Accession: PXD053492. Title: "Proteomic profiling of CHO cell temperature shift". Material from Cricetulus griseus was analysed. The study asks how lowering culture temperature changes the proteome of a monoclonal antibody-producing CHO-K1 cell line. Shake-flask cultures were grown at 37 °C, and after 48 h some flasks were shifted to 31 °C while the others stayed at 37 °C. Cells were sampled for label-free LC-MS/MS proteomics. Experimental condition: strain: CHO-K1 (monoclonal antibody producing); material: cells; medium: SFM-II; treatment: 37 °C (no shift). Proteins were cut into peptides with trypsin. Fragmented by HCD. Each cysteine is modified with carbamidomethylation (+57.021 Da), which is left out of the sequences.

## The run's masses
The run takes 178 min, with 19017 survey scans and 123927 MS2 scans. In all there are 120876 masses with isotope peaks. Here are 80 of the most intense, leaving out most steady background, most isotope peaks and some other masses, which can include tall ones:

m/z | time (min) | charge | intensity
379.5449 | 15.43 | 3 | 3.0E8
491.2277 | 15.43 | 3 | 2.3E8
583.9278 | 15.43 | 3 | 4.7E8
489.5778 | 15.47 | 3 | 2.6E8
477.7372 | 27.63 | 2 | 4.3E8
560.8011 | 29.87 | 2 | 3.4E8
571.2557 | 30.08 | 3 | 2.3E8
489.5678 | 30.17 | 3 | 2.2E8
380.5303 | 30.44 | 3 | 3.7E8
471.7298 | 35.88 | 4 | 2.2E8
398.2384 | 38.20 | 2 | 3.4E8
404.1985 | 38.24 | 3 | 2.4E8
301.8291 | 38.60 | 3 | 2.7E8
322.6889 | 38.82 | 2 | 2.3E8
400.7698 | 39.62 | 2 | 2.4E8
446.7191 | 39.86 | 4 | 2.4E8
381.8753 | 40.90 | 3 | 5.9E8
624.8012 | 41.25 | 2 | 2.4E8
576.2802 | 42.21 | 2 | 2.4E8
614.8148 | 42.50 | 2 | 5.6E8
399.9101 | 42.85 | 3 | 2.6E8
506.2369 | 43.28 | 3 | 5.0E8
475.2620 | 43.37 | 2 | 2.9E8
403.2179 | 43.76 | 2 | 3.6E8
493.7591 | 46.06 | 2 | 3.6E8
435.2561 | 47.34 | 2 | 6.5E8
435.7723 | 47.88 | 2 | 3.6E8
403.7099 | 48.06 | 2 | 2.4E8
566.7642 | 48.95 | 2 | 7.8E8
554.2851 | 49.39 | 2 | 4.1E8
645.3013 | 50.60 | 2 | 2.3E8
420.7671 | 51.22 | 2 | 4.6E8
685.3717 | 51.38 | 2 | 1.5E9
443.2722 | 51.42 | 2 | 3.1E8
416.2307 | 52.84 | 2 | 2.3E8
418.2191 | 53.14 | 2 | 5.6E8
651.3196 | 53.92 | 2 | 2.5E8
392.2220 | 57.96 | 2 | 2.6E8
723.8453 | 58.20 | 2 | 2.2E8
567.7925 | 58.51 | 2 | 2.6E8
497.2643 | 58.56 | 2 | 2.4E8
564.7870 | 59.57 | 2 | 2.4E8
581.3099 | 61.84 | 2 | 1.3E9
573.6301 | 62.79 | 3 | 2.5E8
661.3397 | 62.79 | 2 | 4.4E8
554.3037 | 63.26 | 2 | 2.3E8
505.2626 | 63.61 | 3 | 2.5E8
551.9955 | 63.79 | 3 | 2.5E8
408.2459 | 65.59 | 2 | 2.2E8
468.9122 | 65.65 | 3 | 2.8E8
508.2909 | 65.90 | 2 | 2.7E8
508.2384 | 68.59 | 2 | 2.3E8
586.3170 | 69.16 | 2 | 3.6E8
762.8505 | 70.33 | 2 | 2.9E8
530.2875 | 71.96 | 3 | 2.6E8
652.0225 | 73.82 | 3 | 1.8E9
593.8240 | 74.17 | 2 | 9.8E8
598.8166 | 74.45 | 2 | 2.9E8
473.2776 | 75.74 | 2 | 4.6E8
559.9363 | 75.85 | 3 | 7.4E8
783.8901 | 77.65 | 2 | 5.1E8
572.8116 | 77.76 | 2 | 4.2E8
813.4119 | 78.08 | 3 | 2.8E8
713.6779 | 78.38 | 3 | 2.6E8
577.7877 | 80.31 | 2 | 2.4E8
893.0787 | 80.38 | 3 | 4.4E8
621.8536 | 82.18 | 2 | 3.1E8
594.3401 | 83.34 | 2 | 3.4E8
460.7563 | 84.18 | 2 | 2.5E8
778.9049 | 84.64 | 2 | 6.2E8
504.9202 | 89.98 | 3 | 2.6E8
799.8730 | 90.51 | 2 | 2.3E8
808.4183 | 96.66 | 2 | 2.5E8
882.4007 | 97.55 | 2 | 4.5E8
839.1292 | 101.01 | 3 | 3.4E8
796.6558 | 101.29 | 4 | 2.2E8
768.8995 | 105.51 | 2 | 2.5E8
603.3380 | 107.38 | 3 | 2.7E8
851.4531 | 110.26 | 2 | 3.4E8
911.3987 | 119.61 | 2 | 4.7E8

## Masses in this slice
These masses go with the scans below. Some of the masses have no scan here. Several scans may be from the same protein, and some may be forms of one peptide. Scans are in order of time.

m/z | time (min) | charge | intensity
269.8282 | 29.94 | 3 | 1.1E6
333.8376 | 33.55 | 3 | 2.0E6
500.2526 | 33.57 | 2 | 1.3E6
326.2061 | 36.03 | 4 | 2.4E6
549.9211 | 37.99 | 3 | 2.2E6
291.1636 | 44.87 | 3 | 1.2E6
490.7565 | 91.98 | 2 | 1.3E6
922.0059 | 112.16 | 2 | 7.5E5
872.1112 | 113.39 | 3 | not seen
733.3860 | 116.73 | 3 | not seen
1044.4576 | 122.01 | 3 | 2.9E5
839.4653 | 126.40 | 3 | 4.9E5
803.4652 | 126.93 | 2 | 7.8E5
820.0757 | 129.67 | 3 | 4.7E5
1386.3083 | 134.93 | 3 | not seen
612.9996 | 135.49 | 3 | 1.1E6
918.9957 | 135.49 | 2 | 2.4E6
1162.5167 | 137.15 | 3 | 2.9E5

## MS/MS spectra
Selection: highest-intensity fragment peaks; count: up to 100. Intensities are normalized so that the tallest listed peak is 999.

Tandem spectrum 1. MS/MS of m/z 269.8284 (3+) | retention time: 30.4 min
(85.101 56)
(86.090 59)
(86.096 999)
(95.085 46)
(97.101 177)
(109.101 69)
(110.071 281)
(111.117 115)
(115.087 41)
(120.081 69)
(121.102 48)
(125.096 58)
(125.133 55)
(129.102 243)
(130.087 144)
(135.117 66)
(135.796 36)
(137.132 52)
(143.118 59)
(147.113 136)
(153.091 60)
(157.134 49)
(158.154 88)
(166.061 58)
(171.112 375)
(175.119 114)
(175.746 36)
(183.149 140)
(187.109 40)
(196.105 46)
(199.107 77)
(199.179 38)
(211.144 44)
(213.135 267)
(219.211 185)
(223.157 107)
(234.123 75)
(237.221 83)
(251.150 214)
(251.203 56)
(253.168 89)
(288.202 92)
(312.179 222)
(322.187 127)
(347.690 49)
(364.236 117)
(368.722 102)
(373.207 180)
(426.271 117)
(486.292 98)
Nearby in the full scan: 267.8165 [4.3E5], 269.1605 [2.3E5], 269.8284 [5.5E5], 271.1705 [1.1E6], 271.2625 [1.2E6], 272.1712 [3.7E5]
Annotated peaks: y1 +K 147.113, y3 +PE 373.207, y3^2 187.109, y4 +I 486.292, y5^2 +H 312.179, y6^2 +L 368.722, b3 +ALH 322.187, y1-H2O 129.102, y1-NH3 130.087, a2 157.134, LHI internal 364.236, imm L/I 86.096, imm H 110.071
Plausible peptides:
1. ALHIPEK | very strong, 98%
Source protein: Carboxypeptidase (Ctsa, A0A8C2MCT4)

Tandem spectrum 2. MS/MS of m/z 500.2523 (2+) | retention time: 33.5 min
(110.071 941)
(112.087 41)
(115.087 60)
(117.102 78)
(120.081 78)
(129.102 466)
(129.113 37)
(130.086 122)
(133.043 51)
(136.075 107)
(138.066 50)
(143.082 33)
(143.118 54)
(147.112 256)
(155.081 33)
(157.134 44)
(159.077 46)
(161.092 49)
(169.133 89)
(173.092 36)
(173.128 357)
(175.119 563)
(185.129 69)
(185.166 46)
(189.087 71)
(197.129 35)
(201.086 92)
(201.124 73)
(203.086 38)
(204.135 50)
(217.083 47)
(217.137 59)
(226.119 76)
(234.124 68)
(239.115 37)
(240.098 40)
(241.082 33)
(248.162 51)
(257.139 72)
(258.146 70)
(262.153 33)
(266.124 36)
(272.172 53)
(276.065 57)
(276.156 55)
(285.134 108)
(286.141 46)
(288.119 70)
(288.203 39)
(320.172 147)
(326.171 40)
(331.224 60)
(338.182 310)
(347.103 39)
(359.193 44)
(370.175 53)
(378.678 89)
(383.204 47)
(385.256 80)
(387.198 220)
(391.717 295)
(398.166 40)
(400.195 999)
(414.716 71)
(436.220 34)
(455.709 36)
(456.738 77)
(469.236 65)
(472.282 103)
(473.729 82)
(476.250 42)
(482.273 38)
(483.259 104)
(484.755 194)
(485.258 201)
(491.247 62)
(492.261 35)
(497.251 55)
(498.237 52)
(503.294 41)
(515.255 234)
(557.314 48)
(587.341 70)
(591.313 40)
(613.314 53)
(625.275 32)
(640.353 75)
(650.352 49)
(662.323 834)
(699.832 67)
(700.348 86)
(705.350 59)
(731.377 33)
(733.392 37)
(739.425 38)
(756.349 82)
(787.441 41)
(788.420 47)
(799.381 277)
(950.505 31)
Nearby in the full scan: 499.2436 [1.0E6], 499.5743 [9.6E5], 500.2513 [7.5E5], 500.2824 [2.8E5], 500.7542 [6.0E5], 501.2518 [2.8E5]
Annotated peaks: y1 +R 175.119, y3 +PD 387.198, y4 +Q 515.255, y5 +F 662.323, y6 +H 799.381, y6^2 400.195, y7^2 +L 456.738, b2 +SL 201.124, b3 +H 338.182, b4 +F 485.258, b5 +Q 613.314, y3-NH3 370.175, y4-H2O 497.251, y4-NH3 498.237, b3-H2O 320.172, b4-H2O^2 234.124, a2 173.128, p-H2O^2 491.247, QP internal 226.119, HF-CO internal 257.139, HF internal 285.134, imm H 110.071, imm R-NH3 112.087, imm F 120.081, imm R 129.113
Plausible peptides:
1. SLHFQPDR | very strong, 99%
Source protein: Scavenger receptor class B member 1 (SCARB1, Q60417)

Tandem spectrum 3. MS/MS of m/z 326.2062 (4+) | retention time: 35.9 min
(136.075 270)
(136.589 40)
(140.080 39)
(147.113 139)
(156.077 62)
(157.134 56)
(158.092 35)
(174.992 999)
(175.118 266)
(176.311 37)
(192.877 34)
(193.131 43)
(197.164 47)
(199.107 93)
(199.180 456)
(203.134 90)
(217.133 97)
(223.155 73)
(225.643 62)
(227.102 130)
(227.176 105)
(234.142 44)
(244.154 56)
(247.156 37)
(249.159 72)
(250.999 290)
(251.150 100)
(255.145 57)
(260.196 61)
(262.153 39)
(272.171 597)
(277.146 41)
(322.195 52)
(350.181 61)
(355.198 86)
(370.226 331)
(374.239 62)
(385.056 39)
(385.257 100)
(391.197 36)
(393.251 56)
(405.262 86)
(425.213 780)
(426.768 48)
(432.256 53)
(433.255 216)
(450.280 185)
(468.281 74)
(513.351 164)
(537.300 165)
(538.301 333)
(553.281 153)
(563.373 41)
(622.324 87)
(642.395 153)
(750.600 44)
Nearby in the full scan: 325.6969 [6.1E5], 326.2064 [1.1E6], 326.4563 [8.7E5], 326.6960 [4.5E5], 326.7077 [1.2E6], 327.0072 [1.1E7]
Annotated peaks: y1 +R 175.118, y2 +P 272.171, y2^2 136.589, y3 +L 385.257, y3^2 193.131, y4 +K 513.351, y5 +E 642.395, y6^2 +P 370.226, y6^3 247.156, y7^2 +I 426.768, b4 450.280, b4^2 225.643, b5 +I 563.373, y1-NH3 158.092, y2-NH3 255.145, b4-NH3 433.255, b4-NH3^2 217.133, b6-NH3^2 322.195, PEK internal 355.198, IPEK internal 468.281
Plausible peptides:
1. KALHIPEKLPR | very strong, 99%
Source protein: Carboxypeptidase (Ctsa, A0A8C2MCT4)

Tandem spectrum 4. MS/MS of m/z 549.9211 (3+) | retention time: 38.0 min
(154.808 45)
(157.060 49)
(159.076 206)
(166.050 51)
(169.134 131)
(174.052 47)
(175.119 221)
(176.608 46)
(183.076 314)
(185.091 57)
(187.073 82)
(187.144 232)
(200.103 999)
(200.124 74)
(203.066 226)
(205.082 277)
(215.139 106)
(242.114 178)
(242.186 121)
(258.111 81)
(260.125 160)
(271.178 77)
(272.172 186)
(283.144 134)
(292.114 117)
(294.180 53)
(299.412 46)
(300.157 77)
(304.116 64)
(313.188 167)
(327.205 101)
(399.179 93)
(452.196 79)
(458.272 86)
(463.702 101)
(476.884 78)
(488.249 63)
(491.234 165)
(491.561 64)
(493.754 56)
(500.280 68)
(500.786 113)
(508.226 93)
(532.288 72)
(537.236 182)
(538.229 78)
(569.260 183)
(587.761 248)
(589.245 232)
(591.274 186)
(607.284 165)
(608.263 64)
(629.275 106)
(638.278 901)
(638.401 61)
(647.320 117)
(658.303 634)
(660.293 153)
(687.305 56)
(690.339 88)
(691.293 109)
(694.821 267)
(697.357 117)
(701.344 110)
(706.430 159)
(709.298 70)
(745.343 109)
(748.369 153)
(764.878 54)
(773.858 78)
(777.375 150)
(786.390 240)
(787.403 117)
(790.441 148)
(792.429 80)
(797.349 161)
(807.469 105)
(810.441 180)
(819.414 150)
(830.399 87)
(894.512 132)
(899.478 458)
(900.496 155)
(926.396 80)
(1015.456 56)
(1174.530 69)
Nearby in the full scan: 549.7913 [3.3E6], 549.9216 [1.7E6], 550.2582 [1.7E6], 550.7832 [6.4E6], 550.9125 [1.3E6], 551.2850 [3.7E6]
Annotated peaks: y1 +R 175.119, y6 691.293, y9^2 +IWF 569.260, y12^2 +GPP 694.821, y13^2 +T 745.343, b2 +AS 159.076, b3 +T 260.125, b3-H2O 242.114
Plausible peptides:
1. ASTGPPIWFPGDSCR | strong, 90%
Source protein: Phenylalanine--tRNA ligase beta subunit (Farsb, A0A9J7F7M2)

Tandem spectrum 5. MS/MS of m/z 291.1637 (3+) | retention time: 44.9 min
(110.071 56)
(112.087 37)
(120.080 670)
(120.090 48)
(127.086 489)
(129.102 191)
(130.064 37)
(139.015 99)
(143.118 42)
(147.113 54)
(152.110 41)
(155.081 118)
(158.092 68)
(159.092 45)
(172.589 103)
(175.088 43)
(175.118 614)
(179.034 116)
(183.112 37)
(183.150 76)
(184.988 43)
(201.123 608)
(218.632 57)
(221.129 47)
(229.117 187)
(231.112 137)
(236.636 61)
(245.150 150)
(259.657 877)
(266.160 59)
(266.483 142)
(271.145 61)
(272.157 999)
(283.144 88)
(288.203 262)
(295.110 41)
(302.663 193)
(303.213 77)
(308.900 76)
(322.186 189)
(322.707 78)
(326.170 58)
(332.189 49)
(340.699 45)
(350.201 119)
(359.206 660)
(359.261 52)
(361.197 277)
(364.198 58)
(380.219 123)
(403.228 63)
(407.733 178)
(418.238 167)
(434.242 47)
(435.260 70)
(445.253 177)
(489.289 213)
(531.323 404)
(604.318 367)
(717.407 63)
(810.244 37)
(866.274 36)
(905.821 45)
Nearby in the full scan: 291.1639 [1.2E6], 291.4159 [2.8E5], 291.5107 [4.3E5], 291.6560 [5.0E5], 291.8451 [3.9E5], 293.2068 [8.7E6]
Annotated peaks: y1 +R 175.118, y2 +W 361.197, y3 +K 489.289, y3^2 245.150, y4 +D 604.318, y4^2 302.663, y5 +L 717.407, y5^2 359.206, y6^2 +P 407.733, y6^3 272.157, b2 +GP 155.081, y1-NH3 158.092, y2-NH3^2 172.589, y3-NH3^2 236.636, y5-H2O^2 350.201, a2 127.086, PLD internal 326.170, imm R-NH3 112.087, imm W 159.092
Plausible peptides:
1. GPLDKWR | very strong, 99%
Source protein: Ribosomal protein L10 (LOC100768740, A0A8C2LMI8)

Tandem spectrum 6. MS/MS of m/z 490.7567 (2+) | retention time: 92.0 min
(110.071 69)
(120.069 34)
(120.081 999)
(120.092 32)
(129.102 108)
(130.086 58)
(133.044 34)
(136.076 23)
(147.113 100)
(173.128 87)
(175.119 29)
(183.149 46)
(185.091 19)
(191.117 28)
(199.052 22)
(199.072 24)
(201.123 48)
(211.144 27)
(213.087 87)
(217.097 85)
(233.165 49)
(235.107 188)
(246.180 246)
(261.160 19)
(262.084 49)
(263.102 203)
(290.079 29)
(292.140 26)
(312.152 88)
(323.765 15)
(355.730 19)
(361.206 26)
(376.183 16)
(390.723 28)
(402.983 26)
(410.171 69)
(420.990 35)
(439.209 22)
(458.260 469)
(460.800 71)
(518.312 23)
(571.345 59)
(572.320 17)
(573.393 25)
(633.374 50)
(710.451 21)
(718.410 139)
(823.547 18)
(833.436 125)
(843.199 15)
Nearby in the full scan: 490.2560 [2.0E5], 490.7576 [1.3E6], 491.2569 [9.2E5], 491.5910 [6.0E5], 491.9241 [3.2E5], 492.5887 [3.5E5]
Annotated peaks: y1 +K 147.113, y2 +V 246.180, y3 +D 361.206, y4 +P 458.260, y5 +I 571.345, y6 +F 718.410, y7 +D 833.436, b2 +FD 263.102, b3 +F 410.171, y1-H2O 129.102, y1-NH3 130.086, a2 235.107, IP-CO internal 183.149, PD-CO internal 185.091, IP internal 211.144, PD internal 213.087, FI-CO internal 233.165, FI internal 261.160, PDV internal 312.152, DFI internal 376.183, imm F 120.081
Plausible peptides:
1. FDFIPDVK | very strong, 99%
Source protein: Phosphoserine aminotransferase (Psat1, A0A8C2QFJ2)

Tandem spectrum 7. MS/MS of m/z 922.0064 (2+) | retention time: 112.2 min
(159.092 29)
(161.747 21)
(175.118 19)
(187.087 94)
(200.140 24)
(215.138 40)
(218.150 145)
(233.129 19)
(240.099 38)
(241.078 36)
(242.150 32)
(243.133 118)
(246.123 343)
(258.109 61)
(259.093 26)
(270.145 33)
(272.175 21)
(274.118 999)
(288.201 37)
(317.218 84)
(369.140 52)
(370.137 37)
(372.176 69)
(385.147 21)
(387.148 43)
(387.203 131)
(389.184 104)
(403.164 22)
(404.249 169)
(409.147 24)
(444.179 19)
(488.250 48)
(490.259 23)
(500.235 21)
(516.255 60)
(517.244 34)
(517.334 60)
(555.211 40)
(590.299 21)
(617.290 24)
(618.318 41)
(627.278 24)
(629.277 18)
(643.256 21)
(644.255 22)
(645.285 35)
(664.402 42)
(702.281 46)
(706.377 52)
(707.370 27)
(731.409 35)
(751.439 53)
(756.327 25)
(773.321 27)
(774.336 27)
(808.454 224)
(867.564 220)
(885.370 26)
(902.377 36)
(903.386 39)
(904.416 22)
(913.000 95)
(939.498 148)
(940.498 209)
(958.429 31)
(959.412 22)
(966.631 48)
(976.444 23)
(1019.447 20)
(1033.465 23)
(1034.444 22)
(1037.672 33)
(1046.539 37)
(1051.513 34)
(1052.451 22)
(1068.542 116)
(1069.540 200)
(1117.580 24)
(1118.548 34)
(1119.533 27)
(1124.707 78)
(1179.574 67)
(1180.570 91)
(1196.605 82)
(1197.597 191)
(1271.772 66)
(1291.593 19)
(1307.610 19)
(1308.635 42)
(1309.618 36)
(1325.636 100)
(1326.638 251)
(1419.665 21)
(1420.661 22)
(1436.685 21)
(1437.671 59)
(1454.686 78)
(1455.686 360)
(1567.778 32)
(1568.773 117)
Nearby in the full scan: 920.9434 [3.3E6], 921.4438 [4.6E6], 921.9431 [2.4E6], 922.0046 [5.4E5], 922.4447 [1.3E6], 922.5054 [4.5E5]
Annotated peaks: y3 +GLK 317.218, y8 867.564, y9 +V 966.631, y10 +A 1037.672, y11 +S 1124.707, y12 +F 1271.772, b6 444.179, b11 976.444, b5-NH3 370.137, b7-NH3 555.211, b8-NH3 702.281, b11-H2O 958.429, b11-NH3 959.412, p-H2O^2 913.000
Plausible peptides:
1. QGGGSGQFSAVPLNLIGLK | strong, 90%
Source protein: Phosphoserine aminotransferase (Psat1, A0A8C2QFJ2)

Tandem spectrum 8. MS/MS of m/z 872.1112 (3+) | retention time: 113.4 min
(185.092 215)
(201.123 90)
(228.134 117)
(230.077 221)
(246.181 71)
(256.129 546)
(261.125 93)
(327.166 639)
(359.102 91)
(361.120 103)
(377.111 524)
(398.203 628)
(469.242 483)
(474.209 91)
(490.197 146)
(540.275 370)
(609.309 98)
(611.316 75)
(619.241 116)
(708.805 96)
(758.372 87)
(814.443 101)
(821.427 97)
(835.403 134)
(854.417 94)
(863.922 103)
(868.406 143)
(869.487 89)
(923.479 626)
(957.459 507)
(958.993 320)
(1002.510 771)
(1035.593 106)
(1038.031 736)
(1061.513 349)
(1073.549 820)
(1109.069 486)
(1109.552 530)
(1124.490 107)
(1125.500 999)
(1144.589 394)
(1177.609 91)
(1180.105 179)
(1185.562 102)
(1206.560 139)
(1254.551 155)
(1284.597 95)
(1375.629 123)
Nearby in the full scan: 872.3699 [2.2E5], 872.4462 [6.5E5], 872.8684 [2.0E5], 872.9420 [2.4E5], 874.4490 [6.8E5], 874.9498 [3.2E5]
Annotated peaks: y15^2 923.479, y16^2 +A 958.993, y17^2 +S 1002.510, y18^2 +A 1038.031, y19^2 +A 1073.549, y20^2 +A 1109.069, y21^2 +A 1144.589, y22^2 +A 1180.105, b2 +(ac)-AA 185.092, b3 +A 256.129, b4 +A 327.166, b5 +A 398.203, b6 +A 469.242, b7 +A 540.275, b8 +A 611.316, a3 228.134, LS internal 201.123
Plausible peptides:
1. (ac)-AAAAAAAASAPQQLSDEELFSQLRR | strong, 90%
Source protein: Inner nuclear membrane protein Man1 (Lemd3, A0A9J7F616)

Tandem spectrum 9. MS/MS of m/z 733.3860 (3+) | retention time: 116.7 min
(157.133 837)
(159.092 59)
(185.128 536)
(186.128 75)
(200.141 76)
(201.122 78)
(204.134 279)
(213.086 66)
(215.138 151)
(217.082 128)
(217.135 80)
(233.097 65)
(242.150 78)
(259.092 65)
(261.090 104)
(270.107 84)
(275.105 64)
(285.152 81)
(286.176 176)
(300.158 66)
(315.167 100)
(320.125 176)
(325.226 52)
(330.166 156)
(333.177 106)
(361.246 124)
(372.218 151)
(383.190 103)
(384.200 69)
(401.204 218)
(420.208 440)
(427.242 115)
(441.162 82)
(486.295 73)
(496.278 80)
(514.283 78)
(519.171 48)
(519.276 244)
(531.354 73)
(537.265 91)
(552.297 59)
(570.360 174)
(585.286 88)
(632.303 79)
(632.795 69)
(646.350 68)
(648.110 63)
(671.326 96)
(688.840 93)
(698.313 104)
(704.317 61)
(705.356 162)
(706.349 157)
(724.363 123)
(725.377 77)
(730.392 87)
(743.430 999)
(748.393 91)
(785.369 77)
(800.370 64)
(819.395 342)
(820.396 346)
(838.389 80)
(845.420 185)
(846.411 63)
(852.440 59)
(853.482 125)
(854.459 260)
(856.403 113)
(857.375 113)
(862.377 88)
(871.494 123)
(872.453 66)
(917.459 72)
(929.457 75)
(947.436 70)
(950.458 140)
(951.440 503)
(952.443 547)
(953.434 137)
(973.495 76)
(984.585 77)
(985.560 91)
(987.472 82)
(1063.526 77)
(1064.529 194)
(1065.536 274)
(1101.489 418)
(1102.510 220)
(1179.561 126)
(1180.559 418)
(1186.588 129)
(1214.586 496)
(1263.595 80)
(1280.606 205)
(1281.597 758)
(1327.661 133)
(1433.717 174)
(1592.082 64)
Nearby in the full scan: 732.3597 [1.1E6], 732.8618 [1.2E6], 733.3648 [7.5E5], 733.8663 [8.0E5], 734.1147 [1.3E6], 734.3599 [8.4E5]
Annotated peaks: y3 +TLK 361.246, y5 +GI 531.354, y7 +PD 743.430, y7^2 372.218, y8 +Q 871.494, y9 +I 984.585, b3 +DGF 320.125, b7 800.370, b8 +G 857.375, b10 +PF 1101.489, b11 +L 1214.586, b12 +I 1327.661, y8-H2O 853.482, y8-NH3 854.459, y8-H2O^2 427.242, a11 1186.588, PDG internal 270.107, PDGI internal 383.190
Plausible peptides:
1. DGFLTEHGPFLIQPDGITLK | strong, 90%
Source protein: Carboxypeptidase (Ctsa, A0A8C2MCT4)

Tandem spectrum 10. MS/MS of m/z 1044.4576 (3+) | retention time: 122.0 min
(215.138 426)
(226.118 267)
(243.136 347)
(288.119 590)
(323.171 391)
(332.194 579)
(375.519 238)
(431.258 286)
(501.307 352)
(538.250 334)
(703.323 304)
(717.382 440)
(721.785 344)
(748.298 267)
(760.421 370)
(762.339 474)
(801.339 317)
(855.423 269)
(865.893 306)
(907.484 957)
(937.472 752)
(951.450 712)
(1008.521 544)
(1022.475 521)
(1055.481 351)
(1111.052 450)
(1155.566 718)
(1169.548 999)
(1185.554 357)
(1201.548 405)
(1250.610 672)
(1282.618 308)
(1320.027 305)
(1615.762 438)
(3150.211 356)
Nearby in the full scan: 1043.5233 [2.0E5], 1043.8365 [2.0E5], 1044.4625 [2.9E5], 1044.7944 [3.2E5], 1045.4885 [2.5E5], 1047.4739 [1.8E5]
Annotated peaks: -
Plausible peptides: unidentified

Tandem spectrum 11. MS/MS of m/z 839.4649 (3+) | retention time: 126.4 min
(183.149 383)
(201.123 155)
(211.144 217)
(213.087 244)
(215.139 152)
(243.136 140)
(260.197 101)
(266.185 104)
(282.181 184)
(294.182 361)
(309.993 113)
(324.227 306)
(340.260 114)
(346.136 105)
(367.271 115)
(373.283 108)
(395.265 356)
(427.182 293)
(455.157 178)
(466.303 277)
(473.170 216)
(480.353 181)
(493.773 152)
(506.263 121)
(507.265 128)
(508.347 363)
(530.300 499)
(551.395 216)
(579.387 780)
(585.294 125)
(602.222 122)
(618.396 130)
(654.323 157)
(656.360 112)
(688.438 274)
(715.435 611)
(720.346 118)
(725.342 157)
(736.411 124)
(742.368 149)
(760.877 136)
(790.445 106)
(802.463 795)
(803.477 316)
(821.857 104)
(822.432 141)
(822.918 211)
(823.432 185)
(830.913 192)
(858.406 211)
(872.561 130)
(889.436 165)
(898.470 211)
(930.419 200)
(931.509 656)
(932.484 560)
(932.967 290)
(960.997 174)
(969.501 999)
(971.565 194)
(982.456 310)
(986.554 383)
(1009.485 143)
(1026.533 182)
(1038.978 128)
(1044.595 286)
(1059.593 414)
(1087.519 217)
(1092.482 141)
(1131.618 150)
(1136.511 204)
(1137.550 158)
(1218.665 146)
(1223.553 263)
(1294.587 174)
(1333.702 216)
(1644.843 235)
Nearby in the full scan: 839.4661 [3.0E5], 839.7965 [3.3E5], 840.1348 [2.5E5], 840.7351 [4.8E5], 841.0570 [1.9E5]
Annotated peaks: y2 +LK 260.197, y3 +L 373.283, y7 715.435, y8 +S 802.463, y9 +E 931.509, y10 +L 1044.595, y11 +S 1131.618, y12 +S 1218.665, y13 +D 1333.702, y16 +PDV 1644.843, y16^2 822.918, y19^2 +PPV 969.501, b3 +LAP 282.181, b4 +L 395.265, b5 +L 508.347, b6 +A 579.387, b9 +PPV 872.561, y19-NH3^2 960.997, a4 367.271, a5 480.353, a6 551.395, PPV internal 294.182, PLL internal 324.227, PDVD internal 427.182, PPVPD internal 506.263
Plausible peptides:
1. LAPLLAPPVPDVDSSLESPTGSLLK | very strong, 99%
Source protein: Inner nuclear membrane protein Man1 (Lemd3, A0A9J7F616)

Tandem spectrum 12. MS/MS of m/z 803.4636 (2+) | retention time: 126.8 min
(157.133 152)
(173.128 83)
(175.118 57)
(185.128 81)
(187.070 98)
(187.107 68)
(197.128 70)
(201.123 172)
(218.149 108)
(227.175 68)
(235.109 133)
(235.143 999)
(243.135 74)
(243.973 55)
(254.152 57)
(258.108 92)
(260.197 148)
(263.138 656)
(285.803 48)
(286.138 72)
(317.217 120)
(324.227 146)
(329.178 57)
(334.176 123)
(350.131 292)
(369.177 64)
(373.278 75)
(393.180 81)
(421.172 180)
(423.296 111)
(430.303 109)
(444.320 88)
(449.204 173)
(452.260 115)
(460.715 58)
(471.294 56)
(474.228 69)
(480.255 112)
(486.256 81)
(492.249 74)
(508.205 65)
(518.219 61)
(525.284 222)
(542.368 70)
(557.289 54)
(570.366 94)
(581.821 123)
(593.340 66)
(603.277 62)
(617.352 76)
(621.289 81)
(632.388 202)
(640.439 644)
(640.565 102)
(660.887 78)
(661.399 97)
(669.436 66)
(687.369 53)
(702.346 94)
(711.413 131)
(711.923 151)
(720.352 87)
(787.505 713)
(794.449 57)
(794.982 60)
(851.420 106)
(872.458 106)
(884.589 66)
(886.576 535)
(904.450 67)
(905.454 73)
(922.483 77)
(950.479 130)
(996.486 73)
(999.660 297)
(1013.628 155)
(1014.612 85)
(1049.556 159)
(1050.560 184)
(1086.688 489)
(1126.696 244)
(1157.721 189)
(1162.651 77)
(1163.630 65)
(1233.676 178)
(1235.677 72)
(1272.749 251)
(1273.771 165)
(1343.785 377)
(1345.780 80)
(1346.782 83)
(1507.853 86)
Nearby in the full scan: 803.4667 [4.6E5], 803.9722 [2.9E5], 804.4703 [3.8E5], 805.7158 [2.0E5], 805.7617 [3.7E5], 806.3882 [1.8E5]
Annotated peaks: y2 +AK 218.149, y3 +V 317.217, y4 +L 430.303, y6 +PL 640.439, y7 +F 787.505, y8 +V 886.576, y9 +L 999.660, y10 +S 1086.688, y11 +A 1157.721, y12 +D 1272.749, y13 +A 1343.785, b2 +VY 263.138, b3 +A 334.176, b4 +D 449.204, b7 +ASL 720.352, y2-NH3 201.123, y11-H2O^2 570.366, b7-H2O 702.346, a2 235.143, p-H2O^2 794.449, AD internal 187.070, LL internal 227.175, YA internal 235.109, ADA internal 258.108, PLL internal 324.227, YAD internal 350.131, YADA internal 421.172, PLLV internal 423.296, FPLL internal 471.294
Plausible peptides:
1. VYADASLVFPLLVAK | very strong, 99%
Source protein: Deoxyhypusine synthase (Dhps, G3HCV7)
Apparently also in the isolation window: ALTGHLEEVVLALLK, 2+, precursor 803.48. Ions: b2 185.128, y2 260.197, y3 373.278, y4 444.320, b5 480.255, b6 593.340, b8 851.420, y9 1013.628, b10 1049.556, b12 1233.676

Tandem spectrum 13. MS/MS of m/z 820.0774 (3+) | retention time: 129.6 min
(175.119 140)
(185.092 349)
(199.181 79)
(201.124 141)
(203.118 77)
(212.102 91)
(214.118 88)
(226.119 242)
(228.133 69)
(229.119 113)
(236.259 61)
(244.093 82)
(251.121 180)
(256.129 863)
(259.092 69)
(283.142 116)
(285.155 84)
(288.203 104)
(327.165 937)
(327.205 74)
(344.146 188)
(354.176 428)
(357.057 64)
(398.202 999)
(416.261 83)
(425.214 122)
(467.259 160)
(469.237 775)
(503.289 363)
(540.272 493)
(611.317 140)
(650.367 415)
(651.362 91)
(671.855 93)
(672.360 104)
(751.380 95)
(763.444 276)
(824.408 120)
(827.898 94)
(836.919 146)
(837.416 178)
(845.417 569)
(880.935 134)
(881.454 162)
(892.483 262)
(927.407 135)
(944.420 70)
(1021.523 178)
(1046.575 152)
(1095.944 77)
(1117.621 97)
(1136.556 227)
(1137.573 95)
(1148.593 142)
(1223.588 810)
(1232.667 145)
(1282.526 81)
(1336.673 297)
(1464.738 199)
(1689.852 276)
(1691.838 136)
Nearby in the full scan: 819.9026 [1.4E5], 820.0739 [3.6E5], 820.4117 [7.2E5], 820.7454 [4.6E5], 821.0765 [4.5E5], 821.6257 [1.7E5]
Compared with scan 8, this peptide measures about 156.10 Da lighter. The peaks in common include that scan's b2, b3, b4, b5, b6, b7 and b8. Shifted by that mass, divided by the ion's charge: that scan's y15^2 to 845.417 (y14^2 here), y16^2 to 880.935 (y15^2 here).
Annotated peaks: y1 +R 175.119, y2 +L 288.203, y3 +Q 416.261, y4 +S 503.289, y5 +F 650.367, y6 +L 763.444, y7 +E 892.483, y8 +E 1021.523, y9 +D 1136.556, y10 +S 1223.588, y11 +L 1336.673, y12 +Q 1464.738, y14 +PQ 1689.852, y14^2 845.417, y15^2 +A 880.935, y22^2 1137.573, b2 +(ac)-AA 185.092, b3 +A 256.129, b4 +A 327.165, b5 +A 398.202, b6 +A 469.237, b7 +A 540.272, b8 +A 611.317, y14-NH3^2 836.919, b10-H2O 751.380, a3 228.133, LS internal 201.124, AAA internal 214.118, PQ internal 226.119, EE internal 259.092, AAAA internal 285.155, PQQ internal 354.176, APQQ internal 425.214, PQQL internal 467.259, y14-NH3^2 iso1 837.416
Plausible peptides:
1. (ac)-AAAAAAAASAPQQLSDEELFSQLR | very strong, 99%
Source protein: Inner nuclear membrane protein Man1 (Lemd3, A0A9J7F616)

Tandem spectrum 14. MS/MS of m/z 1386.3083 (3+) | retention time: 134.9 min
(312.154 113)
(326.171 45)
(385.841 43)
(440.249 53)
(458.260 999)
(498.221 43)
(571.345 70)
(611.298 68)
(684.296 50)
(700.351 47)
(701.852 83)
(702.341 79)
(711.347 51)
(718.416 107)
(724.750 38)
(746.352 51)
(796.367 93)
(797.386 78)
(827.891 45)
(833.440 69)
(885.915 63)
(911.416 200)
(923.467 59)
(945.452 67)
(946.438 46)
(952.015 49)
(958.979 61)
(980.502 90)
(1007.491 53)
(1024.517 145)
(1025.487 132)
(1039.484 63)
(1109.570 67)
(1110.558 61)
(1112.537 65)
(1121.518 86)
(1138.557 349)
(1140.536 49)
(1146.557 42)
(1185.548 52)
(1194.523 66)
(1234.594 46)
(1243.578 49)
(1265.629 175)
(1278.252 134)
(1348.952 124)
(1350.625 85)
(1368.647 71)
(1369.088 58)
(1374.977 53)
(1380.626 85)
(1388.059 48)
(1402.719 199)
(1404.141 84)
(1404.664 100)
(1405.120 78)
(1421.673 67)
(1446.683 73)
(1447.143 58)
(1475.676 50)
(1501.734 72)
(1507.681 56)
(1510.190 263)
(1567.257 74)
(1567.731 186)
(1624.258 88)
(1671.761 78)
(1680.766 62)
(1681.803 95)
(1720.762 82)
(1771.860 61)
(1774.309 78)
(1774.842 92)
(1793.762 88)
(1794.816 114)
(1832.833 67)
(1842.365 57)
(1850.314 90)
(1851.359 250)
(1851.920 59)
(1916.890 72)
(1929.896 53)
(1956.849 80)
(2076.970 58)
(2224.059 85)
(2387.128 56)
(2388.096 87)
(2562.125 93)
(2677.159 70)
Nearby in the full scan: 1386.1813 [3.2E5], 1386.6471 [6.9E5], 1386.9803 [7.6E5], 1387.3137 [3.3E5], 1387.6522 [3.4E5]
Against scan 6, this peptide measures about 3176.40 Da heavier. Recurring here: scan 6's y4, y5, y6 and y7.
Annotated peaks: y4 458.260, y5 +I 571.345, y6 +F 718.416, y7 +D 833.440, y8 +F 980.502, y9 +E 1109.570, y11 +GV 1265.629, y12 +H 1402.719, y12^2 701.852, y16^2 923.467, y17^2 +A 958.979, y18 +C 2076.970, y19 +F 2224.059, y19^2 1112.537, y20 +Y 2387.128, y21^2 +V 1243.578, y23^2 +SY 1368.647, y24^2 +A 1404.141, y26^2 +PD 1510.190, y29^2 +NLN 1680.766, b3 +IPD 326.171, b6 +PST 611.298, b7 +W 797.386, b8 +N 911.416, b9 +L 1024.517, b10 +N 1138.557, b12 +PD 1350.625, b13 +A 1421.673, b15 +SY 1671.761, b32^2 1850.314, y4-H2O 440.249, y20-NH3^2 1185.548, y21-H2O^2 1234.594, b9-NH3 1007.491, b10-NH3 1121.518, b13-NH3 1404.664, b17-NH3 1916.890, a10 1110.558, p-NH3^3 1380.626, PDV internal 312.154, PDPST internal 498.221, PDPSTW internal 684.296
Plausible peptides:
1. IPDPSTWNLNPDASYVYFCANETVHGVEFDFIPDVK | very strong, 99%
Source protein: Phosphoserine aminotransferase (Psat1, A0A8C2QFJ2)

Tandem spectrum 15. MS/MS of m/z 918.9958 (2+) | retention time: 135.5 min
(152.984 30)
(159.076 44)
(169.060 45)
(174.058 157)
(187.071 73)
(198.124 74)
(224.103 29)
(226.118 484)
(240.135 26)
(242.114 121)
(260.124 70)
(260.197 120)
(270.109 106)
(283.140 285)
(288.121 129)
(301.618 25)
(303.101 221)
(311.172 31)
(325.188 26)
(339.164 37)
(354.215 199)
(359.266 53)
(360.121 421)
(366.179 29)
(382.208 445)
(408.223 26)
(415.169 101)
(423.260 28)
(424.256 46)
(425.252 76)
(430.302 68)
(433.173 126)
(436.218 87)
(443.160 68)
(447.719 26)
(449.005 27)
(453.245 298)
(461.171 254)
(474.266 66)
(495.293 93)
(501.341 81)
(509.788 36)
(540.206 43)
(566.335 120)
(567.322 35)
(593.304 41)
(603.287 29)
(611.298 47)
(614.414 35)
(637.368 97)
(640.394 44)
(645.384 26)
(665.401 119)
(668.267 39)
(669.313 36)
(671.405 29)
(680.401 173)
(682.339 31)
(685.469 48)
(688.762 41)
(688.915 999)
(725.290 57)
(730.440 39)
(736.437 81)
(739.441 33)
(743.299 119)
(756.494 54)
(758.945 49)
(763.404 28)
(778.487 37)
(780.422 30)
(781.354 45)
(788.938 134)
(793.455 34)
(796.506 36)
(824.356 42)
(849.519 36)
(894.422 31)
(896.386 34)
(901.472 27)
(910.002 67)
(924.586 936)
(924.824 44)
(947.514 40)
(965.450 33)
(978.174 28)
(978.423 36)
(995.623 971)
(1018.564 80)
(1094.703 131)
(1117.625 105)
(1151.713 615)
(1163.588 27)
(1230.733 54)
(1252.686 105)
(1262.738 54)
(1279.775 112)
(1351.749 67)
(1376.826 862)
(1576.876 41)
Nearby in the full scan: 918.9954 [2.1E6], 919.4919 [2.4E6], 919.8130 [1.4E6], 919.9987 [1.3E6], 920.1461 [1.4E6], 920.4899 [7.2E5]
Annotated peaks: y2 +LK 260.197, y3 +V 359.266, y4 +A 430.302, y5 +A 501.341, y6 +L 614.414, y7 +A 685.469, y8 +A 756.494, y10 +PA 924.586, y11 +A 995.623, y12 +V 1094.703, y13 +G 1151.713, y14 +Q 1279.775, y14^2 640.394, y15 +P 1376.826, y15^2 688.915, y16^2 +T 739.441, b1 +(ac)-M 174.058, b2 +E 303.101, b3 +G 360.121, b4 +T 461.171, b7 +PQG 743.299, y14-NH3 1262.738, y15-NH3^2 680.401, y16-H2O^2 730.440, y17-H2O^2 758.945, b4-H2O 443.160, b5-H2O 540.206, b6-H2O 668.267, b7-H2O 725.290, b8-H2O 824.356, b9-NH3 896.386, a4 433.173, p-H2O^2 910.002, GT internal 159.076, EG-H2O internal 169.060, EG internal 187.071, PQ-CO internal 198.124, PQ internal 226.118, APA internal 240.135, EGT-H2O internal 270.109, PQG internal 283.140, EGT internal 288.121, APAA internal 311.172, GVAP internal 325.188, PQGV internal 382.208, PAAAL internal 424.256, PQGVA internal 453.245, PAAALA internal 495.293
Plausible peptides:
1. (ac)-MEGTPQGVAPAAALAAVLK | very strong, 99%
Source protein: Deoxyhypusine synthase (Dhps, G3HCV7)

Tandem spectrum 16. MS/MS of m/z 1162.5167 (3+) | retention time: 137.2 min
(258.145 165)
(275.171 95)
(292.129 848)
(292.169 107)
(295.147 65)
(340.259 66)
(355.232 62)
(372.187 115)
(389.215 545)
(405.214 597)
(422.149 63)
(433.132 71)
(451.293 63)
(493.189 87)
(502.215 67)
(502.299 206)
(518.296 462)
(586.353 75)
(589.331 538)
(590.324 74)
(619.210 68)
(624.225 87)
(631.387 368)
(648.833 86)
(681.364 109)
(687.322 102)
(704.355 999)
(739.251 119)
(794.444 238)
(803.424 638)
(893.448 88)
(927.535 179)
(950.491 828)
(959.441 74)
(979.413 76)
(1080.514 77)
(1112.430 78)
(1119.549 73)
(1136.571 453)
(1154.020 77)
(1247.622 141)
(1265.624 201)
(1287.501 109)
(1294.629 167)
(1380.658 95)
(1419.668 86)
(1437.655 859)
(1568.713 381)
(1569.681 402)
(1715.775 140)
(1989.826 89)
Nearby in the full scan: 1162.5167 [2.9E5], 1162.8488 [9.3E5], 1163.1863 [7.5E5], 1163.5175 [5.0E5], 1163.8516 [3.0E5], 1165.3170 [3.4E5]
Annotated peaks: y2 +QK 275.171, y3 +N 389.215, y4 +L 502.299, y5 +S 589.331, y6 +D 704.355, y7 +V 803.424, y8 +F 950.491, y9 +W 1136.571, y10 +E 1265.624, y11 +D 1380.658, y12 +G 1437.655, y13 +M 1568.713, y14 +F 1715.775, y16 +CN 1989.826, b2 +YQ 292.129, b3 +I 405.214, b4 +L 518.296, b5 +L 631.387, b6 +Y 794.444, b11 1294.629, y2-NH3 258.145, y3-NH3 372.187, y6-NH3 687.322, y9-NH3 1119.549, y10-H2O 1247.622, y12-H2O 1419.668, ILL internal 340.259, QIL internal 355.232, CNF internal 422.149, ACNF internal 493.189
Plausible peptides:
1. YQILLYNGDVDMACNFMGDEWFVDSLNQK | very strong, 99%
Source protein: Carboxypeptidase (Ctsa, A0A8C2MCT4)

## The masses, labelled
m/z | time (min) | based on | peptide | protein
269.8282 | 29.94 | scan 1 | ALHIPEK | Ctsa
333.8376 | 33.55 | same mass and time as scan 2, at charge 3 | SLHFQPDR | SCARB1
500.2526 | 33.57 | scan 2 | SLHFQPDR | SCARB1
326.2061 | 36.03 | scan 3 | KALHIPEKLPR | Ctsa
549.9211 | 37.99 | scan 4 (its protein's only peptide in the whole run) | ASTGPPIWFPGDSCR | Farsb (rests on one peptide)
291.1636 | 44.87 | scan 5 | GPLDKWR | Ribosomal protein L10 (A0A8C2LMI8)
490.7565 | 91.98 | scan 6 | FDFIPDVK | Psat1
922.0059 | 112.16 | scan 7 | QGGGSGQFSAVPLNLIGLK | Psat1
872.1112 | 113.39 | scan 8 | (ac)-AAAAAAAASAPQQLSDEELFSQLRR | Lemd3
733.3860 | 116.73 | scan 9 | DGFLTEHGPFLIQPDGITLK | Ctsa
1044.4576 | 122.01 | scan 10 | not assigned | -
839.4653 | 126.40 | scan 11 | LAPLLAPPVPDVDSSLESPTGSLLK | Lemd3
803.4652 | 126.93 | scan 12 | VYADASLVFPLLVAK | Dhps
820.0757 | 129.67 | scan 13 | (ac)-AAAAAAAASAPQQLSDEELFSQLR | Lemd3
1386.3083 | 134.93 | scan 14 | IPDPSTWNLNPDASYVYFCANETVHGVEFDFIPDVK | Psat1
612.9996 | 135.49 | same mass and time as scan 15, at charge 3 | (ac)-MEGTPQGVAPAAALAAVLK | Dhps
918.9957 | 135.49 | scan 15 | (ac)-MEGTPQGVAPAAALAAVLK | Dhps
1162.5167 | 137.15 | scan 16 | YQILLYNGDVDMACNFMGDEWFVDSLNQK | Ctsa

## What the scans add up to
- Scans 1, 3, 9 and 16: 4 peptides of Carboxypeptidase (Ctsa, A0A8C2MCT4). These scans cover residues 105-124, 361-371 and 403-431 of its 493 residues.
- Scans 6, 7 and 14: 3 peptides of Phosphoserine aminotransferase (Psat1, A0A8C2QFJ2). These scans cover residues 76-94 and 134-169 of its 370 residues.
- Scans 8, 11 and 13: 3 peptides of Inner nuclear membrane protein Man1 (Lemd3, A0A9J7F616). These scans cover residues 2-26 and 397-421 of its 945 residues.
- Scans 12 and 15: 2 peptides of Deoxyhypusine synthase (Dhps, G3HCV7). These scans cover residues 1-19 and 339-353 of its 369 residues.